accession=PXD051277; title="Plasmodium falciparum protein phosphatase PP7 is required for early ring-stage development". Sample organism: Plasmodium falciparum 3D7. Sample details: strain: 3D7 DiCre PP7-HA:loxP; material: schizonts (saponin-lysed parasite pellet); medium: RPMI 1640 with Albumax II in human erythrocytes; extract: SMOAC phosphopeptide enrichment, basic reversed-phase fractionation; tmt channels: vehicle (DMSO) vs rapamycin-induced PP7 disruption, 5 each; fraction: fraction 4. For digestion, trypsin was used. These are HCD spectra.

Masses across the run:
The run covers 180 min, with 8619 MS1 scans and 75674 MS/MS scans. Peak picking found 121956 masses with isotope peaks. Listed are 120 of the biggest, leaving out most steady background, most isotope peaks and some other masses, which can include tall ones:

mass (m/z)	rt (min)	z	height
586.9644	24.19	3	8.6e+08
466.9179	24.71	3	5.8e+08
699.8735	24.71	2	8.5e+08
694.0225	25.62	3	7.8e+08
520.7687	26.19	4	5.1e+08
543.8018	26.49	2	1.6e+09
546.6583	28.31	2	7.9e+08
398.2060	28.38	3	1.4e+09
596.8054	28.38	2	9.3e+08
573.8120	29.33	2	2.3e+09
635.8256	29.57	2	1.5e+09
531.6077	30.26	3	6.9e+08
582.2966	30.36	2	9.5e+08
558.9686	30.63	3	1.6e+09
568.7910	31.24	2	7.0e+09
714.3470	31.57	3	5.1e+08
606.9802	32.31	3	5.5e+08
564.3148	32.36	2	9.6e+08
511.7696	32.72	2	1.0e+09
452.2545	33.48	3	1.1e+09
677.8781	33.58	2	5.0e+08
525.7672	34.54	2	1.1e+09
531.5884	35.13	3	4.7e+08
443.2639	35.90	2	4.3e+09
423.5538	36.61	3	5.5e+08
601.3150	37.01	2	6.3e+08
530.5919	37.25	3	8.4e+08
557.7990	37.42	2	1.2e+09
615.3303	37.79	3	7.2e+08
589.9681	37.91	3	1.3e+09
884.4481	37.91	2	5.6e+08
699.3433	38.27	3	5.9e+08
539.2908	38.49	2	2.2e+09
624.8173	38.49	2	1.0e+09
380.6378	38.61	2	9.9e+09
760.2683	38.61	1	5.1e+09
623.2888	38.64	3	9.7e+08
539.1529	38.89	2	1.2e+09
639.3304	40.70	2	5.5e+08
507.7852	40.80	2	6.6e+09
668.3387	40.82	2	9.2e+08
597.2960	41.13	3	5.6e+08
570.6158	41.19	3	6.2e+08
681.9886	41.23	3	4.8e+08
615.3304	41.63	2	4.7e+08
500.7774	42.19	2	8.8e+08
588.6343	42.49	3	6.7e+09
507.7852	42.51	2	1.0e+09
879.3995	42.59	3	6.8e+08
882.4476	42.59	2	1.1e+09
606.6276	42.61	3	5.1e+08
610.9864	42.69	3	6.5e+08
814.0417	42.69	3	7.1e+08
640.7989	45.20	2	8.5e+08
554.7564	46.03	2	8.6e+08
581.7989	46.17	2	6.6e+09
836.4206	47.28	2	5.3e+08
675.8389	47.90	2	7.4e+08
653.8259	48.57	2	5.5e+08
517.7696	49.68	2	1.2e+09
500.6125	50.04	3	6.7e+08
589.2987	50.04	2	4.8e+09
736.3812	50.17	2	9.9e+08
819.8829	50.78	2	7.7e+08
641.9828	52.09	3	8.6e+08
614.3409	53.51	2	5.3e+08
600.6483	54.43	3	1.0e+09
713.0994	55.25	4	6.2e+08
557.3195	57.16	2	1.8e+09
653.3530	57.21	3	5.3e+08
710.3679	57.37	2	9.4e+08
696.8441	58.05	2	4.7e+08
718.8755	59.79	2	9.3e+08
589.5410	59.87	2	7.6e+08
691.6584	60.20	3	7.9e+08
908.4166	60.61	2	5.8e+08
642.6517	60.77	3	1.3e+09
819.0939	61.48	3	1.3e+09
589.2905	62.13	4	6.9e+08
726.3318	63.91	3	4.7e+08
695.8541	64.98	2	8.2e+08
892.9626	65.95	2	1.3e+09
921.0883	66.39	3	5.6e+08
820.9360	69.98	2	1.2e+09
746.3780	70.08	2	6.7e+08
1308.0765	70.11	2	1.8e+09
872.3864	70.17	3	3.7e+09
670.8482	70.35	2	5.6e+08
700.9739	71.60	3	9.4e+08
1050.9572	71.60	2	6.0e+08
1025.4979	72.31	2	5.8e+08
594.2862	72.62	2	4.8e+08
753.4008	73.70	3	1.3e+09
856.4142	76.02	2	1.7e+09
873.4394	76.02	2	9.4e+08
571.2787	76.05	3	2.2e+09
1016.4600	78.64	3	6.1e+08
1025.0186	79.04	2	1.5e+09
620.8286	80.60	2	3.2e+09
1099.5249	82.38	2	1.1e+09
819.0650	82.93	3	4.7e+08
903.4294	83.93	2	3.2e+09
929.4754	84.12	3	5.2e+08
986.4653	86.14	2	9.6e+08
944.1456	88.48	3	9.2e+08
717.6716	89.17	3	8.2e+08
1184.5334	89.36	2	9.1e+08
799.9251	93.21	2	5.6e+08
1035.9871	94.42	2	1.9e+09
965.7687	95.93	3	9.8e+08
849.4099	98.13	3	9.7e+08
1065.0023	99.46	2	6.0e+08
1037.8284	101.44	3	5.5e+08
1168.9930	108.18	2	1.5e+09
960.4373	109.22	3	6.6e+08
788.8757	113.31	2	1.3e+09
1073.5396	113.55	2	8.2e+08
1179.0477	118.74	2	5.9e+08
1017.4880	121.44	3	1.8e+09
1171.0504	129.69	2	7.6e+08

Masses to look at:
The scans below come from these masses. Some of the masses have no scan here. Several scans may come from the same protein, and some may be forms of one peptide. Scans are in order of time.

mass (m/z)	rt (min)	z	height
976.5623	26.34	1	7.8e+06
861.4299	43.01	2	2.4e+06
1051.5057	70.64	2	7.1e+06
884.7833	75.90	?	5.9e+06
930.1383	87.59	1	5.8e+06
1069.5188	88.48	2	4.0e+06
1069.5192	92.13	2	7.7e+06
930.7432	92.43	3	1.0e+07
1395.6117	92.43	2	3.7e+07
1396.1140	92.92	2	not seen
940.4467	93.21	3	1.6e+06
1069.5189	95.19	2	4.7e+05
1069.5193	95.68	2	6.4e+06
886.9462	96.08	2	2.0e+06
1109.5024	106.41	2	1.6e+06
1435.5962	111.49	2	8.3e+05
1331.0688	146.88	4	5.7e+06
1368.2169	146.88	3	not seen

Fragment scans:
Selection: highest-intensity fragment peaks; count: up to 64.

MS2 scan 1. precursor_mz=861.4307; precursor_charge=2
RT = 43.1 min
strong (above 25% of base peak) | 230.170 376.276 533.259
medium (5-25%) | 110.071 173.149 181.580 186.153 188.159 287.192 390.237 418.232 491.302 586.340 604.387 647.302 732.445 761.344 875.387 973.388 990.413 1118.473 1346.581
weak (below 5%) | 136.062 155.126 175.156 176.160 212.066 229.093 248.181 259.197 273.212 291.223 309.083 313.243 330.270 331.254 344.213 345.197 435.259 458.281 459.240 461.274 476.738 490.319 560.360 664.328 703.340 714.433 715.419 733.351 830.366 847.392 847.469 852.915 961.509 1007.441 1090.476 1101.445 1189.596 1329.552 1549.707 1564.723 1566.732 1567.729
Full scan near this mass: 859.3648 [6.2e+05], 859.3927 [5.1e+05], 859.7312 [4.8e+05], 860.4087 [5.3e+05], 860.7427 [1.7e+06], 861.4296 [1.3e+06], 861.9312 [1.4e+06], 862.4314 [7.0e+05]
Leading candidate: (tmt)-GMDNNNDQLDK(tmt) (0.99)
Source protein: Mannose-6-phosphate isomerase, putative (PF3D7_0801800, Q8IAL6)
Labelled peaks:
  229.09 internal NN
  230.17 cleaved tag
  259.20 a1
  287.19 b1
  376.28 y1
  390.24 a2
  418.23 b2
  491.30 y2
  533.26 b3
  604.39 y3
  647.30 b4
  714.43 y4-H2O
  715.42 y4-NH3
  732.45 y4
  733.35 a5
  761.34 b5
  847.39 a6
  847.47 y5
  852.92 prec-NH3^2
  875.39 b6
  961.51 y6
  973.39 b7-NH3
  990.41 b7
  1090.48 a8
  1101.45 b8-NH3
  1118.47 b8
  1189.60 y8
  1329.55 b10-NH3
  1346.58 b10

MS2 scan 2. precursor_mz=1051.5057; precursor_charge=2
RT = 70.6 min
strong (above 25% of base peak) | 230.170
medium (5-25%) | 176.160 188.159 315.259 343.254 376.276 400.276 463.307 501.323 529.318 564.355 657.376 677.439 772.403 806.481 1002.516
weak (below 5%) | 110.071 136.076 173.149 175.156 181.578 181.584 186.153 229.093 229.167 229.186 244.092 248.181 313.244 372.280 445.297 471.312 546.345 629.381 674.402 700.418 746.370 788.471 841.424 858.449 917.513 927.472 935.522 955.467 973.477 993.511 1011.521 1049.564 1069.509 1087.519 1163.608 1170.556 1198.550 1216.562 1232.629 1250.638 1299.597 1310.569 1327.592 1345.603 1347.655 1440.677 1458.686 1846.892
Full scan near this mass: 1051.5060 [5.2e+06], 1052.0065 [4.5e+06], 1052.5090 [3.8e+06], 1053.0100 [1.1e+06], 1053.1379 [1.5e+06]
Leading candidate: (tmt)-LGEQDS(ph)NNEELTSK(tmt) (0.99)
Source protein: Uncharacterized protein (PF3D7_1327500, A0A5K1K9F0)
Labelled peaks:
  229.09 internal NN
  230.17 cleaved tag
  244.09 internal QD
  315.26 a1
  343.25 b1
  372.28 a2
  376.28 y1
  400.28 b2
  445.30 y2-H2O
  463.31 y2
  501.32 a3
  529.32 b3
  546.35 y3-H2O
  564.36 y3
  629.38 a4
  657.38 b4
  677.44 y4
  772.40 b5
  788.47 y5-H2O
  806.48 y5
  841.42 b6-H3PO4
  917.51 y6-H2O
  935.52 y6
  955.47 b7-H3PO4
  1002.52 prec-H3PO4^2
  1049.56 y7
  1069.51 b8-H3PO4
  1163.61 y8
  1198.55 b9-H3PO4
  1232.63 y9-H3PO4
  1327.59 b10-H3PO4
  1347.66 y10-H3PO4
  1440.68 b11-H3PO4

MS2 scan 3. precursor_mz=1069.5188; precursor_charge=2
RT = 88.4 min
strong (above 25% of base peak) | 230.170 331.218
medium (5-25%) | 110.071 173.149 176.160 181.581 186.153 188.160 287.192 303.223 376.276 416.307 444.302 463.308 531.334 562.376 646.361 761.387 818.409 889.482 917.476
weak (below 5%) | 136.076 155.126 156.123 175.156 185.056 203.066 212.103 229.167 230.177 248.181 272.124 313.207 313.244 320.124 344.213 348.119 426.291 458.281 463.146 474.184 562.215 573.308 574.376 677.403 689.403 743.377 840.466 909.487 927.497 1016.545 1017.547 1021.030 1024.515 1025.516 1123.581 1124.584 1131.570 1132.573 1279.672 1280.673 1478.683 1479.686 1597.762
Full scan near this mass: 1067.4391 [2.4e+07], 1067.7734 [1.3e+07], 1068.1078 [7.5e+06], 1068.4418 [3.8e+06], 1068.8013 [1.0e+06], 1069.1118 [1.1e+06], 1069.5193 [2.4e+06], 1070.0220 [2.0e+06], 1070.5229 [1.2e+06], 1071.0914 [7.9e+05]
Leading candidate: (tmt)-TISDDGVVDS(ph)YDVSK(tmt) (0.99)
Source protein: Mannose-6-phosphate isomerase, putative (PF3D7_0801800, Q8IAL6)
Labelled peaks:
  136.08 imm(Y)
  185.06 internal SD-H2O
  203.07 internal SD
  230.17 cleaved tag
  272.12 internal DGV
  303.22 a1
  331.22 b1
  376.28 y1
  416.31 a2
  426.29 b2-H2O
  444.30 b2
  463.31 y2
  531.33 b3
  562.38 y3
  646.36 b4
  677.40 y4
  743.38 b5-H2O
  761.39 b5
  818.41 b6
  840.47 y5
  889.48 a7
  909.49 y6-H3PO4
  917.48 b7
  1016.55 b8
  1017.55 b8 13C
  1024.52 y7-H3PO4
  1025.52 y7-H3PO4 13C
  1123.58 y8-H3PO4
  1124.58 y8-H3PO4 13C
  1131.57 b9
  1279.67 y10-H3PO4
  1478.68 b12-H3PO4
  1479.69 b12-H3PO4 13C

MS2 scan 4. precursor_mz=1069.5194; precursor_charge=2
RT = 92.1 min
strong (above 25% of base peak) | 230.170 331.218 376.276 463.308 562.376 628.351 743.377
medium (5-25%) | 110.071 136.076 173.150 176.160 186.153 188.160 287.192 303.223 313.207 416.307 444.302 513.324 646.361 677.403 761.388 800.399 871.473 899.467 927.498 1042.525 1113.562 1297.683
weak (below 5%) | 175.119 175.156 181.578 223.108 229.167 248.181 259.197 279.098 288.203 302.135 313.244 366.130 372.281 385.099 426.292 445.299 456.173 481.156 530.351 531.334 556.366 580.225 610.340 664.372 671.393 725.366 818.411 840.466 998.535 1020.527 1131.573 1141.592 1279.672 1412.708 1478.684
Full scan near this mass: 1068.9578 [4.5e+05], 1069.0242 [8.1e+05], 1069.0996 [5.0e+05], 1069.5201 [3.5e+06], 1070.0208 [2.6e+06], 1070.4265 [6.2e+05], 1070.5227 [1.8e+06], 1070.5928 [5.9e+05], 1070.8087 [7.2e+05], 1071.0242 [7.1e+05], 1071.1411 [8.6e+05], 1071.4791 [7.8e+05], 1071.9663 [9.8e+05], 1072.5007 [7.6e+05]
Same precursor as scan 3, but 4 min later. A modification may sit on another residue here, which would move the fragments between the two sites. Shared peaks include scan 3's b1, b2, y1, y2, y3, y4 and y5.
Leading candidate: (tmt)-TIS(ph)DDGVVDSYDVSK(tmt) (0.99)
Source protein: Mannose-6-phosphate isomerase, putative (PF3D7_0801800, Q8IAL6)
Labelled peaks:
  136.08 imm(Y)
  230.17 cleaved tag
  279.10 internal YD
  302.14 internal VDS
  303.22 a1
  331.22 b1
  366.13 internal DSY
  376.28 y1
  416.31 a2
  426.29 b2-H2O
  444.30 b2
  445.30 y2-H2O
  463.31 y2
  481.16 internal DSYD
  513.32 b3-H3PO4
  562.38 y3
  628.35 b4-H3PO4
  677.40 y4
  743.38 b5-H3PO4
  800.40 b6-H3PO4
  840.47 y5
  899.47 b7-H3PO4
  927.50 y6
  998.54 b8-H3PO4
  1020.53 prec-H3PO4^2
  1042.53 y7
  1113.56 b9-H3PO4
  1141.59 y8
  1279.67 y10-H2O
  1297.68 y10
  1412.71 y11
  1478.68 b12-H3PO4

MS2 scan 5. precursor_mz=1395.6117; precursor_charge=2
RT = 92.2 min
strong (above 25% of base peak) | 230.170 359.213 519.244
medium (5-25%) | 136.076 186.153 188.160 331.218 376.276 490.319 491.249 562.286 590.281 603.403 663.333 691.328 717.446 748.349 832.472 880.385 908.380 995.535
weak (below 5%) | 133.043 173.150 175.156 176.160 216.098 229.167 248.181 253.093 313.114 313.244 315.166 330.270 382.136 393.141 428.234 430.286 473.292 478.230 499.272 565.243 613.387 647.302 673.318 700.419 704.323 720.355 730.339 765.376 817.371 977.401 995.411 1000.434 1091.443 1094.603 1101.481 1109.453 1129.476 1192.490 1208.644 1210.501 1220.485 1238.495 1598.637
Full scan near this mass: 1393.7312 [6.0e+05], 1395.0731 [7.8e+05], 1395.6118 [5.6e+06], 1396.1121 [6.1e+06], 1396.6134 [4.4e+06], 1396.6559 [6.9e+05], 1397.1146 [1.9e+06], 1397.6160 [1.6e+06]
Leading candidate: (tmt)-EC(cam)ATGC(cam)SNEYT(ph)NVYDNLNK(tmt) (0.85) or (tmt)-EC(cam)ATGC(cam)SNEY(ph)TNVYDNLNK(tmt) (0.15)
Source protein: Mannose-6-phosphate isomerase, putative (PF3D7_0801800, Q8IAL6)
Labelled peaks for the first candidate:
  133.04 imm(C(cam))
  136.08 imm(Y)
  230.17 cleaved tag
  331.22 a1
  359.21 b1
  376.28 y1
  393.14 internal YDN
  473.29 y2-NH3
  490.32 y2
  491.25 a2
  519.24 b2
  562.29 a3
  590.28 b3
  603.40 y3
  663.33 a4
  673.32 b4-H2O
  691.33 b4
  700.42 y4-NH3
  717.45 y4
  720.36 a5
  730.34 b5-H2O
  748.35 b5
  832.47 y5
  880.39 a6
  908.38 b6
  977.40 b7-H2O
  995.41 b7
  995.54 y6
  1091.44 b8-H2O
  1094.60 y7
  1109.45 b8
  1208.64 y8
  1210.50 a9
  1220.49 b9-H2O
  1238.50 b9
  1598.64 b12-H3PO4

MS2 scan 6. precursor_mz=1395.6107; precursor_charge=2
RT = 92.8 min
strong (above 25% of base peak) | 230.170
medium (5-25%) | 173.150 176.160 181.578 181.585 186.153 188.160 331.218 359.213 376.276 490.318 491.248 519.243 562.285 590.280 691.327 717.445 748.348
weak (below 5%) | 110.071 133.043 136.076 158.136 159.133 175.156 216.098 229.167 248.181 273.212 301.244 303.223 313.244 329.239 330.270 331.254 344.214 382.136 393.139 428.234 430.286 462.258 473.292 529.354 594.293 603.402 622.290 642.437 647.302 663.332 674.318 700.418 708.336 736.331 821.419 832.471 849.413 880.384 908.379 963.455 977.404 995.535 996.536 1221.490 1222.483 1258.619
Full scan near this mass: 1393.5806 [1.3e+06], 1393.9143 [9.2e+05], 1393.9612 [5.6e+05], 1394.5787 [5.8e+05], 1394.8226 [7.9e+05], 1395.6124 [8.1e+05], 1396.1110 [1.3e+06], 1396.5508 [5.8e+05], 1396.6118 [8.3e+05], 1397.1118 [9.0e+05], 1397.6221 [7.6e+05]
Leading candidate: (tmt)-EC(cam)ATGC(cam)S(ph)NEYTNVYDNLNK(tmt) (0.35) or (tmt)-EC(cam)ATGC(cam)SNEY(ph)TNVYDNLNK(tmt) (0.30) or (tmt)-EC(cam)ATGC(cam)SNEYT(ph)NVYDNLNK(tmt) (0.30)
Source protein: Mannose-6-phosphate isomerase, putative (PF3D7_0801800, Q8IAL6)
Labelled peaks for the first candidate:
  133.04 imm(C(cam))
  136.08 imm(Y)
  216.10 internal TN
  230.17 cleaved tag
  331.22 a1
  359.21 b1
  376.28 y1
  393.14 internal YDN
  473.29 y2-NH3
  490.32 y2
  491.25 a2
  519.24 b2
  562.29 a3
  590.28 b3
  603.40 y3
  663.33 a4
  691.33 b4
  700.42 y4-NH3
  717.45 y4
  748.35 b5
  832.47 y5
  849.41 y12-H2O^2
  880.38 a6
  908.38 b6
  977.40 b7-H3PO4
  995.54 y6

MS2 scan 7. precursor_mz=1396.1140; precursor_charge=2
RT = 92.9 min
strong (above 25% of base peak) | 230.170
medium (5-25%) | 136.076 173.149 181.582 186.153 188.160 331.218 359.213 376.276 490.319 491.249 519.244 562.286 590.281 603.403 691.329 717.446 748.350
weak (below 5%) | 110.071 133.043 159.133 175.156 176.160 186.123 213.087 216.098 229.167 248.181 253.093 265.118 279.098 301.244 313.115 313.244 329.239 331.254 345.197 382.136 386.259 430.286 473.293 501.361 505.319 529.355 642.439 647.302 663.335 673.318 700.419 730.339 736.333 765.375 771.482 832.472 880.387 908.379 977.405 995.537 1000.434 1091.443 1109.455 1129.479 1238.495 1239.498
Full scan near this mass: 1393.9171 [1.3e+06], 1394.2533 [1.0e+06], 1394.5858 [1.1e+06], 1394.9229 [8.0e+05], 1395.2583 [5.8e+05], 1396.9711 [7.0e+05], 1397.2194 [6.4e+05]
Leading candidate: (tmt)-EC(cam)ATGC(cam)SNEY(ph)TNVYDNLNK(tmt) selected as M+1 (0.60) or (tmt)-EC(cam)ATGC(cam)SNEYT(ph)NVYDNLNK(tmt) selected as M+1 (0.35)
Source protein: Mannose-6-phosphate isomerase, putative (PF3D7_0801800, Q8IAL6)
Labelled peaks for the first candidate:
  133.04 imm(C(cam))
  136.08 imm(Y)
  216.10 internal TN
  230.17 cleaved tag
  279.10 internal YD
  331.22 a1
  359.21 b1
  376.28 y1
  473.29 y2-NH3
  490.32 y2
  491.25 a2
  519.24 b2
  562.29 a3
  590.28 b3
  603.40 y3
  663.34 a4
  673.32 b4-H2O
  691.33 b4
  700.42 y4-NH3
  717.45 y4
  730.34 b5-H2O
  748.35 b5
  832.47 y5
  880.39 a6
  908.38 b6
  977.41 b7-H2O
  995.54 y6
  1091.44 b8-H2O
  1109.46 b8
  1238.50 b9
  1239.50 b9 13C

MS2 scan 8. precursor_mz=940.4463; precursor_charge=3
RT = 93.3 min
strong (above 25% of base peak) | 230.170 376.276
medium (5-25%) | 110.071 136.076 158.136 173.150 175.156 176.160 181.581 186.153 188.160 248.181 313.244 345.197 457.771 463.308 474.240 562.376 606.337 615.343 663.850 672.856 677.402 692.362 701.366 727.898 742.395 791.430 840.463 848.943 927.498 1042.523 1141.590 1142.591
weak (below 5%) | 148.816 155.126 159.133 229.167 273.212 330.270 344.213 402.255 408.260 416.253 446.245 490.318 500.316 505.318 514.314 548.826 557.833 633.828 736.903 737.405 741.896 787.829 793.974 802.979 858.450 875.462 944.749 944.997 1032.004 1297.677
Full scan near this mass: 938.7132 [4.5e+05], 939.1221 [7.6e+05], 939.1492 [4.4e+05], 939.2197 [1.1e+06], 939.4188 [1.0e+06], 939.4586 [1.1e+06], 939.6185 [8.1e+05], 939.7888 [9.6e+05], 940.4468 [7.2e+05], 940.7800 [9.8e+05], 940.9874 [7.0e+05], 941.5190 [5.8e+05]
Against scan 4, the neutral mass is about 681.29 Da heavier. Recurring here: that scan's y2, y3, y4, y5, y6, y7, y8 and y10.
Leading candidate: (tmt)-DEK(tmt)T(ph)IS(ph)DDGVVDSYDVSK(tmt) (0.70) or (tmt)-DEK(tmt)T(ph)ISDDGVVDS(ph)YDVSK(tmt) (0.25)
Source protein: Mannose-6-phosphate isomerase, putative (PF3D7_0801800, Q8IAL6)
Labelled peaks for the first candidate:
  136.08 imm(Y)
  230.17 cleaved tag
  345.20 b1
  376.28 y1
  416.25 b3^2
  446.25 a2
  457.77 b4-H3PO4^2
  463.31 y2
  474.24 b2
  514.31 b5-H3PO4^2
  562.38 y3
  677.40 y4
  840.46 y5
  927.50 y6
  1042.52 y7
  1141.59 y8
  1142.59 y8 13C
  1297.68 y10

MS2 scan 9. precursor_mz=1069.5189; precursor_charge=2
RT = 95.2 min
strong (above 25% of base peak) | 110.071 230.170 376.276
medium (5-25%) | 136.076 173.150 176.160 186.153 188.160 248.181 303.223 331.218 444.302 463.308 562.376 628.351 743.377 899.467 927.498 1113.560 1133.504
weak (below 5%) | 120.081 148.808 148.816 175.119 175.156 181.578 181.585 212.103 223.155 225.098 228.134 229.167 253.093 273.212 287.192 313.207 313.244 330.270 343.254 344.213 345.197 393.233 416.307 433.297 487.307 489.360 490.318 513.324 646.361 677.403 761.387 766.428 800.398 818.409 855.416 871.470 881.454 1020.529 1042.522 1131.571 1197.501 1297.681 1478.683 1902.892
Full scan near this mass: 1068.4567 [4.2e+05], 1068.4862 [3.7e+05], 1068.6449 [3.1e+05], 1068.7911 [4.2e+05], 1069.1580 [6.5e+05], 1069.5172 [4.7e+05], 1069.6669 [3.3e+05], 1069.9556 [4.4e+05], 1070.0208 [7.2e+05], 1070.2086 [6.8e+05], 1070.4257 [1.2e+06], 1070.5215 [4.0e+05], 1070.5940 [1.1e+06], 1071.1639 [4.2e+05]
The same precursor as scan 3, but 7 min later. A modification may sit on another residue here, which would move the fragments between the two sites. Shared peaks include that scan's b1, b2, y1, y2, y3 and y4.
Leading candidate: (tmt)-TIS(ph)DDGVVDSYDVSK(tmt) (0.99)
Source protein: Mannose-6-phosphate isomerase, putative (PF3D7_0801800, Q8IAL6)
Labelled peaks:
  136.08 imm(Y)
  230.17 cleaved tag
  303.22 a1
  331.22 b1
  376.28 y1
  416.31 a2
  444.30 b2
  463.31 y2
  513.32 b3-H3PO4
  562.38 y3
  628.35 b4-H3PO4
  677.40 y4
  743.38 b5-H3PO4
  800.40 b6-H3PO4
  899.47 b7-H3PO4
  927.50 y6
  1020.53 prec-H3PO4^2
  1042.52 y7
  1113.56 b9-H3PO4
  1297.68 y10
  1478.68 b12-H3PO4

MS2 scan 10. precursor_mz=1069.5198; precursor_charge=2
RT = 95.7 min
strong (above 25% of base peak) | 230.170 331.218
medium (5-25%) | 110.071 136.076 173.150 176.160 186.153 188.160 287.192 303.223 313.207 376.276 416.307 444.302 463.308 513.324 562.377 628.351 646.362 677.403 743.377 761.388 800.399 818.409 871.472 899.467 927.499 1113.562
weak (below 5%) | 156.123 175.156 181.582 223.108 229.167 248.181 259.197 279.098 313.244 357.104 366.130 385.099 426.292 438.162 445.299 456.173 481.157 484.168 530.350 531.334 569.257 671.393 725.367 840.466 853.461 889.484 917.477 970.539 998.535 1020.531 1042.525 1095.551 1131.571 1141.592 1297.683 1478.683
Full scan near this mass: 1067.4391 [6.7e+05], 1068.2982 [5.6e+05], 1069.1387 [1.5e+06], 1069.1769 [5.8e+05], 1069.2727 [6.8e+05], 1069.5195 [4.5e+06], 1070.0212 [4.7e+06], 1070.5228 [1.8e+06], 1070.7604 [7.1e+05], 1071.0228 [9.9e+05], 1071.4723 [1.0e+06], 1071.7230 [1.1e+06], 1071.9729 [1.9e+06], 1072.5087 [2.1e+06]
Same precursor as scan 4, but 4 min later. Recurring here: that scan's y2, y3, y4, y5, y6, y7, y8 and y10.
Leading candidate: (tmt)-TIS(ph)DDGVVDSYDVSK(tmt) (0.99)
Source protein: Mannose-6-phosphate isomerase, putative (PF3D7_0801800, Q8IAL6)
Labelled peaks:
  136.08 imm(Y)
  230.17 cleaved tag
  279.10 internal YD
  303.22 a1
  331.22 b1
  366.13 internal DSY
  376.28 y1
  416.31 a2
  426.29 b2-H2O
  444.30 b2
  445.30 y2-H2O
  463.31 y2
  481.16 internal DSYD
  513.32 b3-H3PO4
  562.38 y3
  628.35 b4-H3PO4
  677.40 y4
  743.38 b5-H3PO4
  800.40 b6-H3PO4
  840.47 y5
  899.47 b7-H3PO4
  927.50 y6
  998.54 b8-H3PO4
  1020.53 prec-H3PO4^2
  1042.53 y7
  1113.56 b9-H3PO4
  1141.59 y8
  1297.68 y10
  1478.68 b12-H3PO4

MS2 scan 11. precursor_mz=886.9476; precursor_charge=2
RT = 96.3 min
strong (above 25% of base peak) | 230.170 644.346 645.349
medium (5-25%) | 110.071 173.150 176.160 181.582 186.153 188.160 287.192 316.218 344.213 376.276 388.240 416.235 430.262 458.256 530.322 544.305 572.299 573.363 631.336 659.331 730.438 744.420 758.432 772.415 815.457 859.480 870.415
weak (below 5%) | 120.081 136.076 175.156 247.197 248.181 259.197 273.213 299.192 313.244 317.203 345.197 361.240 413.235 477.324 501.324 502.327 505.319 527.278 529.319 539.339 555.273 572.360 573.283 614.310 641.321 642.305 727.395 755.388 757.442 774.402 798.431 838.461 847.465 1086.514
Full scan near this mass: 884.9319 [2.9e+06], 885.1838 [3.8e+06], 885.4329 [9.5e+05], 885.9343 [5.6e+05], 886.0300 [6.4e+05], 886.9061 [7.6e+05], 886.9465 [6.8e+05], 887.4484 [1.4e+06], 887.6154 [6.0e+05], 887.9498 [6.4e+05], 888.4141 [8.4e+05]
Leading candidate: no confident match

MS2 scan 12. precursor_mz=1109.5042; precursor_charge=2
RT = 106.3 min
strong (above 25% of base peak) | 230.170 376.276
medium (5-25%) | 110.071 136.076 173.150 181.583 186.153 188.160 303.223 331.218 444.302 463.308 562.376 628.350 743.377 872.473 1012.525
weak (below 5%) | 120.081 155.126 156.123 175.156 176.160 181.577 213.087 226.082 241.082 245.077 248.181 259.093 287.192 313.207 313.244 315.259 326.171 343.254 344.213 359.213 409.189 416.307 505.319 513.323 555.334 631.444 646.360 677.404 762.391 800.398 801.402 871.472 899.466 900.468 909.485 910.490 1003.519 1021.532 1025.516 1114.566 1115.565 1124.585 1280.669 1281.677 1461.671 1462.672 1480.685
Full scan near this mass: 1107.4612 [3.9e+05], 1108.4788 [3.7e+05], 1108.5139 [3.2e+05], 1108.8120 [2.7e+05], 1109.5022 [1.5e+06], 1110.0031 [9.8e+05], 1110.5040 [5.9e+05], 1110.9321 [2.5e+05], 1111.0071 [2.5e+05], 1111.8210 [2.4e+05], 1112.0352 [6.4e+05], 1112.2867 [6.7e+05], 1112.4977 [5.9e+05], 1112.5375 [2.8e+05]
Relative to scan 10, the neutral mass is about 79.97 Da heavier. The peaks in common include that scan's b1, b2, y1, y2, y3 and y4.
Leading candidate: (tmt)-TIS(ph)DDGVVDS(ph)YDVSK(tmt) (0.98)
Source protein: Mannose-6-phosphate isomerase, putative (PF3D7_0801800, Q8IAL6)
Labelled peaks:
  136.08 imm(Y)
  230.17 cleaved tag
  303.22 a1
  331.22 b1
  376.28 y1
  416.31 a2
  444.30 b2
  463.31 y2
  513.32 b3-H3PO4
  562.38 y3
  628.35 b4-H3PO4
  677.40 y4
  743.38 b5-H3PO4
  800.40 b6-H3PO4
  899.47 b7-H3PO4
  900.47 b7-H3PO4 13C
  909.49 y6-H3PO4

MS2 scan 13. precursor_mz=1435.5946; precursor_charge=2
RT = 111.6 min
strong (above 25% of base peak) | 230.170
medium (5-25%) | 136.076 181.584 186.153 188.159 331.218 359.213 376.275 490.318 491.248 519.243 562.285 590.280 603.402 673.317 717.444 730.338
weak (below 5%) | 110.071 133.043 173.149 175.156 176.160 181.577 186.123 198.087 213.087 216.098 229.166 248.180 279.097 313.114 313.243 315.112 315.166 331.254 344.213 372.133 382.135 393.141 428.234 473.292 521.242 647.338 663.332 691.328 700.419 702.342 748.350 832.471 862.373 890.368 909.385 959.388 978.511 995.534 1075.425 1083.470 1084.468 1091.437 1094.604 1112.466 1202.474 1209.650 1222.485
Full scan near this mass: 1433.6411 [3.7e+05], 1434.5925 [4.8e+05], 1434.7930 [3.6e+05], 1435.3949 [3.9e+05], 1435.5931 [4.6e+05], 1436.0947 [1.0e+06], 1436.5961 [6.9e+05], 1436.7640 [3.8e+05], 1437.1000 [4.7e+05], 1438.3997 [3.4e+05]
Against scan 5, the neutral mass is about 79.97 Da heavier. Shared peaks include scan 5's b5, y1, y2, y3, y4, y5, y6 and y7.
Leading candidate: (tmt)-EC(cam)ATGC(cam)S(ph)NEYT(ph)NVYDNLNK(tmt) (0.50) or (tmt)-EC(cam)ATGC(cam)S(ph)NEY(ph)TNVYDNLNK(tmt) (0.30) or (tmt)-EC(cam)ATGC(cam)SNEY(ph)T(ph)NVYDNLNK(tmt) (0.15)
Source protein: Mannose-6-phosphate isomerase, putative (PF3D7_0801800, Q8IAL6)
Labelled peaks for the first candidate:
  133.04 imm(C(cam))
  136.08 imm(Y)
  230.17 cleaved tag
  279.10 internal YD
  331.22 a1
  359.21 b1
  376.28 y1
  393.14 internal YDN
  473.29 y2-NH3
  490.32 y2
  491.25 a2
  519.24 b2
  562.29 a3
  590.28 b3
  603.40 y3
  663.33 a4
  673.32 b4-H2O
  691.33 b4
  700.42 y4-NH3
  717.44 y4
  730.34 b5-H2O
  748.35 b5
  832.47 y5
  890.37 b6-H2O
  978.51 y6-NH3
  995.53 y6
  1091.44 b8-H3PO4
  1094.60 y7

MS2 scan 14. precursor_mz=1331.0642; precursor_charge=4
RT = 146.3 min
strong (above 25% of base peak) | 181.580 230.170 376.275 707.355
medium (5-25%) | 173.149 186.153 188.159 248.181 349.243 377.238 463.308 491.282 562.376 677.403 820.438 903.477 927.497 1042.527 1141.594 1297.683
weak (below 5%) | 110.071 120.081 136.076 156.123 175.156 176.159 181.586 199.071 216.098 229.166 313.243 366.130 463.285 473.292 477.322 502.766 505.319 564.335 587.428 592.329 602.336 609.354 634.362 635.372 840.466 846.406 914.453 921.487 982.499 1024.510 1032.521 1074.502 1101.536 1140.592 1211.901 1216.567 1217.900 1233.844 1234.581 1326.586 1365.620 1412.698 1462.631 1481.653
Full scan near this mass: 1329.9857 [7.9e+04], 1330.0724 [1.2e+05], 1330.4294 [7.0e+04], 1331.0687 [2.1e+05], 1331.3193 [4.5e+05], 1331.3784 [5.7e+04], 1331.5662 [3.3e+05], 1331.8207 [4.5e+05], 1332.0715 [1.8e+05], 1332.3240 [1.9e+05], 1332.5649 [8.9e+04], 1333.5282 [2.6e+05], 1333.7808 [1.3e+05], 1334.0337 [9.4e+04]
Leading candidate: unassigned

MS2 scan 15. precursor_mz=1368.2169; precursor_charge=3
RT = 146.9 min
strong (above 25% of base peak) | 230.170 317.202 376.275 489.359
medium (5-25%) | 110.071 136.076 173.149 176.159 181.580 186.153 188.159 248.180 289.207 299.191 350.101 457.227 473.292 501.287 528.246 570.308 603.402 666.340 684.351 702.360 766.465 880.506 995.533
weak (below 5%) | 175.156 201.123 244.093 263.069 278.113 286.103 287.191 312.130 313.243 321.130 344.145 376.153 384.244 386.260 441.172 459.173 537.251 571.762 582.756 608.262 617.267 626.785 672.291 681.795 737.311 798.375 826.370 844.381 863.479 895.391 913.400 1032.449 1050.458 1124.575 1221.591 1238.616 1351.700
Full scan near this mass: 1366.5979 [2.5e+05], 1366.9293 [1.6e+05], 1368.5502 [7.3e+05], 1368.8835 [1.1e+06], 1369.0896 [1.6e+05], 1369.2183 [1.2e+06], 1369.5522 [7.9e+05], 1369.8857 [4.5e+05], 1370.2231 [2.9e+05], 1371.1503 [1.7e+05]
Leading candidate: unknown

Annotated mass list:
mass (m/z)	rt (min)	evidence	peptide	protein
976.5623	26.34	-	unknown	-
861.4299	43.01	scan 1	(tmt)-GMDNNNDQLDK(tmt)	Mannose-6-phosphate isomerase, putative (Q8IAL6)
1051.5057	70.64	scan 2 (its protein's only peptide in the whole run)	(tmt)-LGEQDS(ph)NNEELTSK(tmt)	Uncharacterized protein (A0A5K1K9F0) (rests on one peptide)
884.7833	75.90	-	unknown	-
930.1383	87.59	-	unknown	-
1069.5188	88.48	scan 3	(tmt)-TISDDGVVDS(ph)YDVSK(tmt)	Mannose-6-phosphate isomerase, putative (Q8IAL6)
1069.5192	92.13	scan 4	(tmt)-TIS(ph)DDGVVDSYDVSK(tmt)	Mannose-6-phosphate isomerase, putative (Q8IAL6)
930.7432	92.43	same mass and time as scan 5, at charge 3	(tmt)-EC(cam)ATGC(cam)SNEYT(ph)NVYDNLNK(tmt) (site uncertain)	Mannose-6-phosphate isomerase, putative (Q8IAL6)
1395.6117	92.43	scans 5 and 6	(tmt)-EC(cam)ATGC(cam)SNEYT(ph)NVYDNLNK(tmt) (site uncertain)	Mannose-6-phosphate isomerase, putative (Q8IAL6)
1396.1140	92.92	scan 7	(tmt)-EC(cam)ATGC(cam)SNEY(ph)TNVYDNLNK(tmt) selected as M+1 (site uncertain)	Mannose-6-phosphate isomerase, putative (Q8IAL6)
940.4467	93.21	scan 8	(tmt)-DEK(tmt)T(ph)IS(ph)DDGVVDSYDVSK(tmt) (site uncertain)	Mannose-6-phosphate isomerase, putative (Q8IAL6)
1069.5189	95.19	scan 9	(tmt)-TIS(ph)DDGVVDSYDVSK(tmt)	Mannose-6-phosphate isomerase, putative (Q8IAL6)
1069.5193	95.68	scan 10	(tmt)-TIS(ph)DDGVVDSYDVSK(tmt)	Mannose-6-phosphate isomerase, putative (Q8IAL6)
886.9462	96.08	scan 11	unknown	-
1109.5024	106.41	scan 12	(tmt)-TIS(ph)DDGVVDS(ph)YDVSK(tmt)	Mannose-6-phosphate isomerase, putative (Q8IAL6)
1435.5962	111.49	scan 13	(tmt)-EC(cam)ATGC(cam)S(ph)NEYT(ph)NVYDNLNK(tmt) (site uncertain)	Mannose-6-phosphate isomerase, putative (Q8IAL6)
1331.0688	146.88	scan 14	unknown	-
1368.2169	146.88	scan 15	unknown	-

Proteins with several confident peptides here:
- Scans 1, 3, 4, 5, 6, 7, 8, 9, 10, 12 and 13: 4 peptides of Mannose-6-phosphate isomerase, putative (PF3D7_0801800, Q8IAL6). These scans cover residues 603-620, 634-644 and 706-724 of its 1011 residues.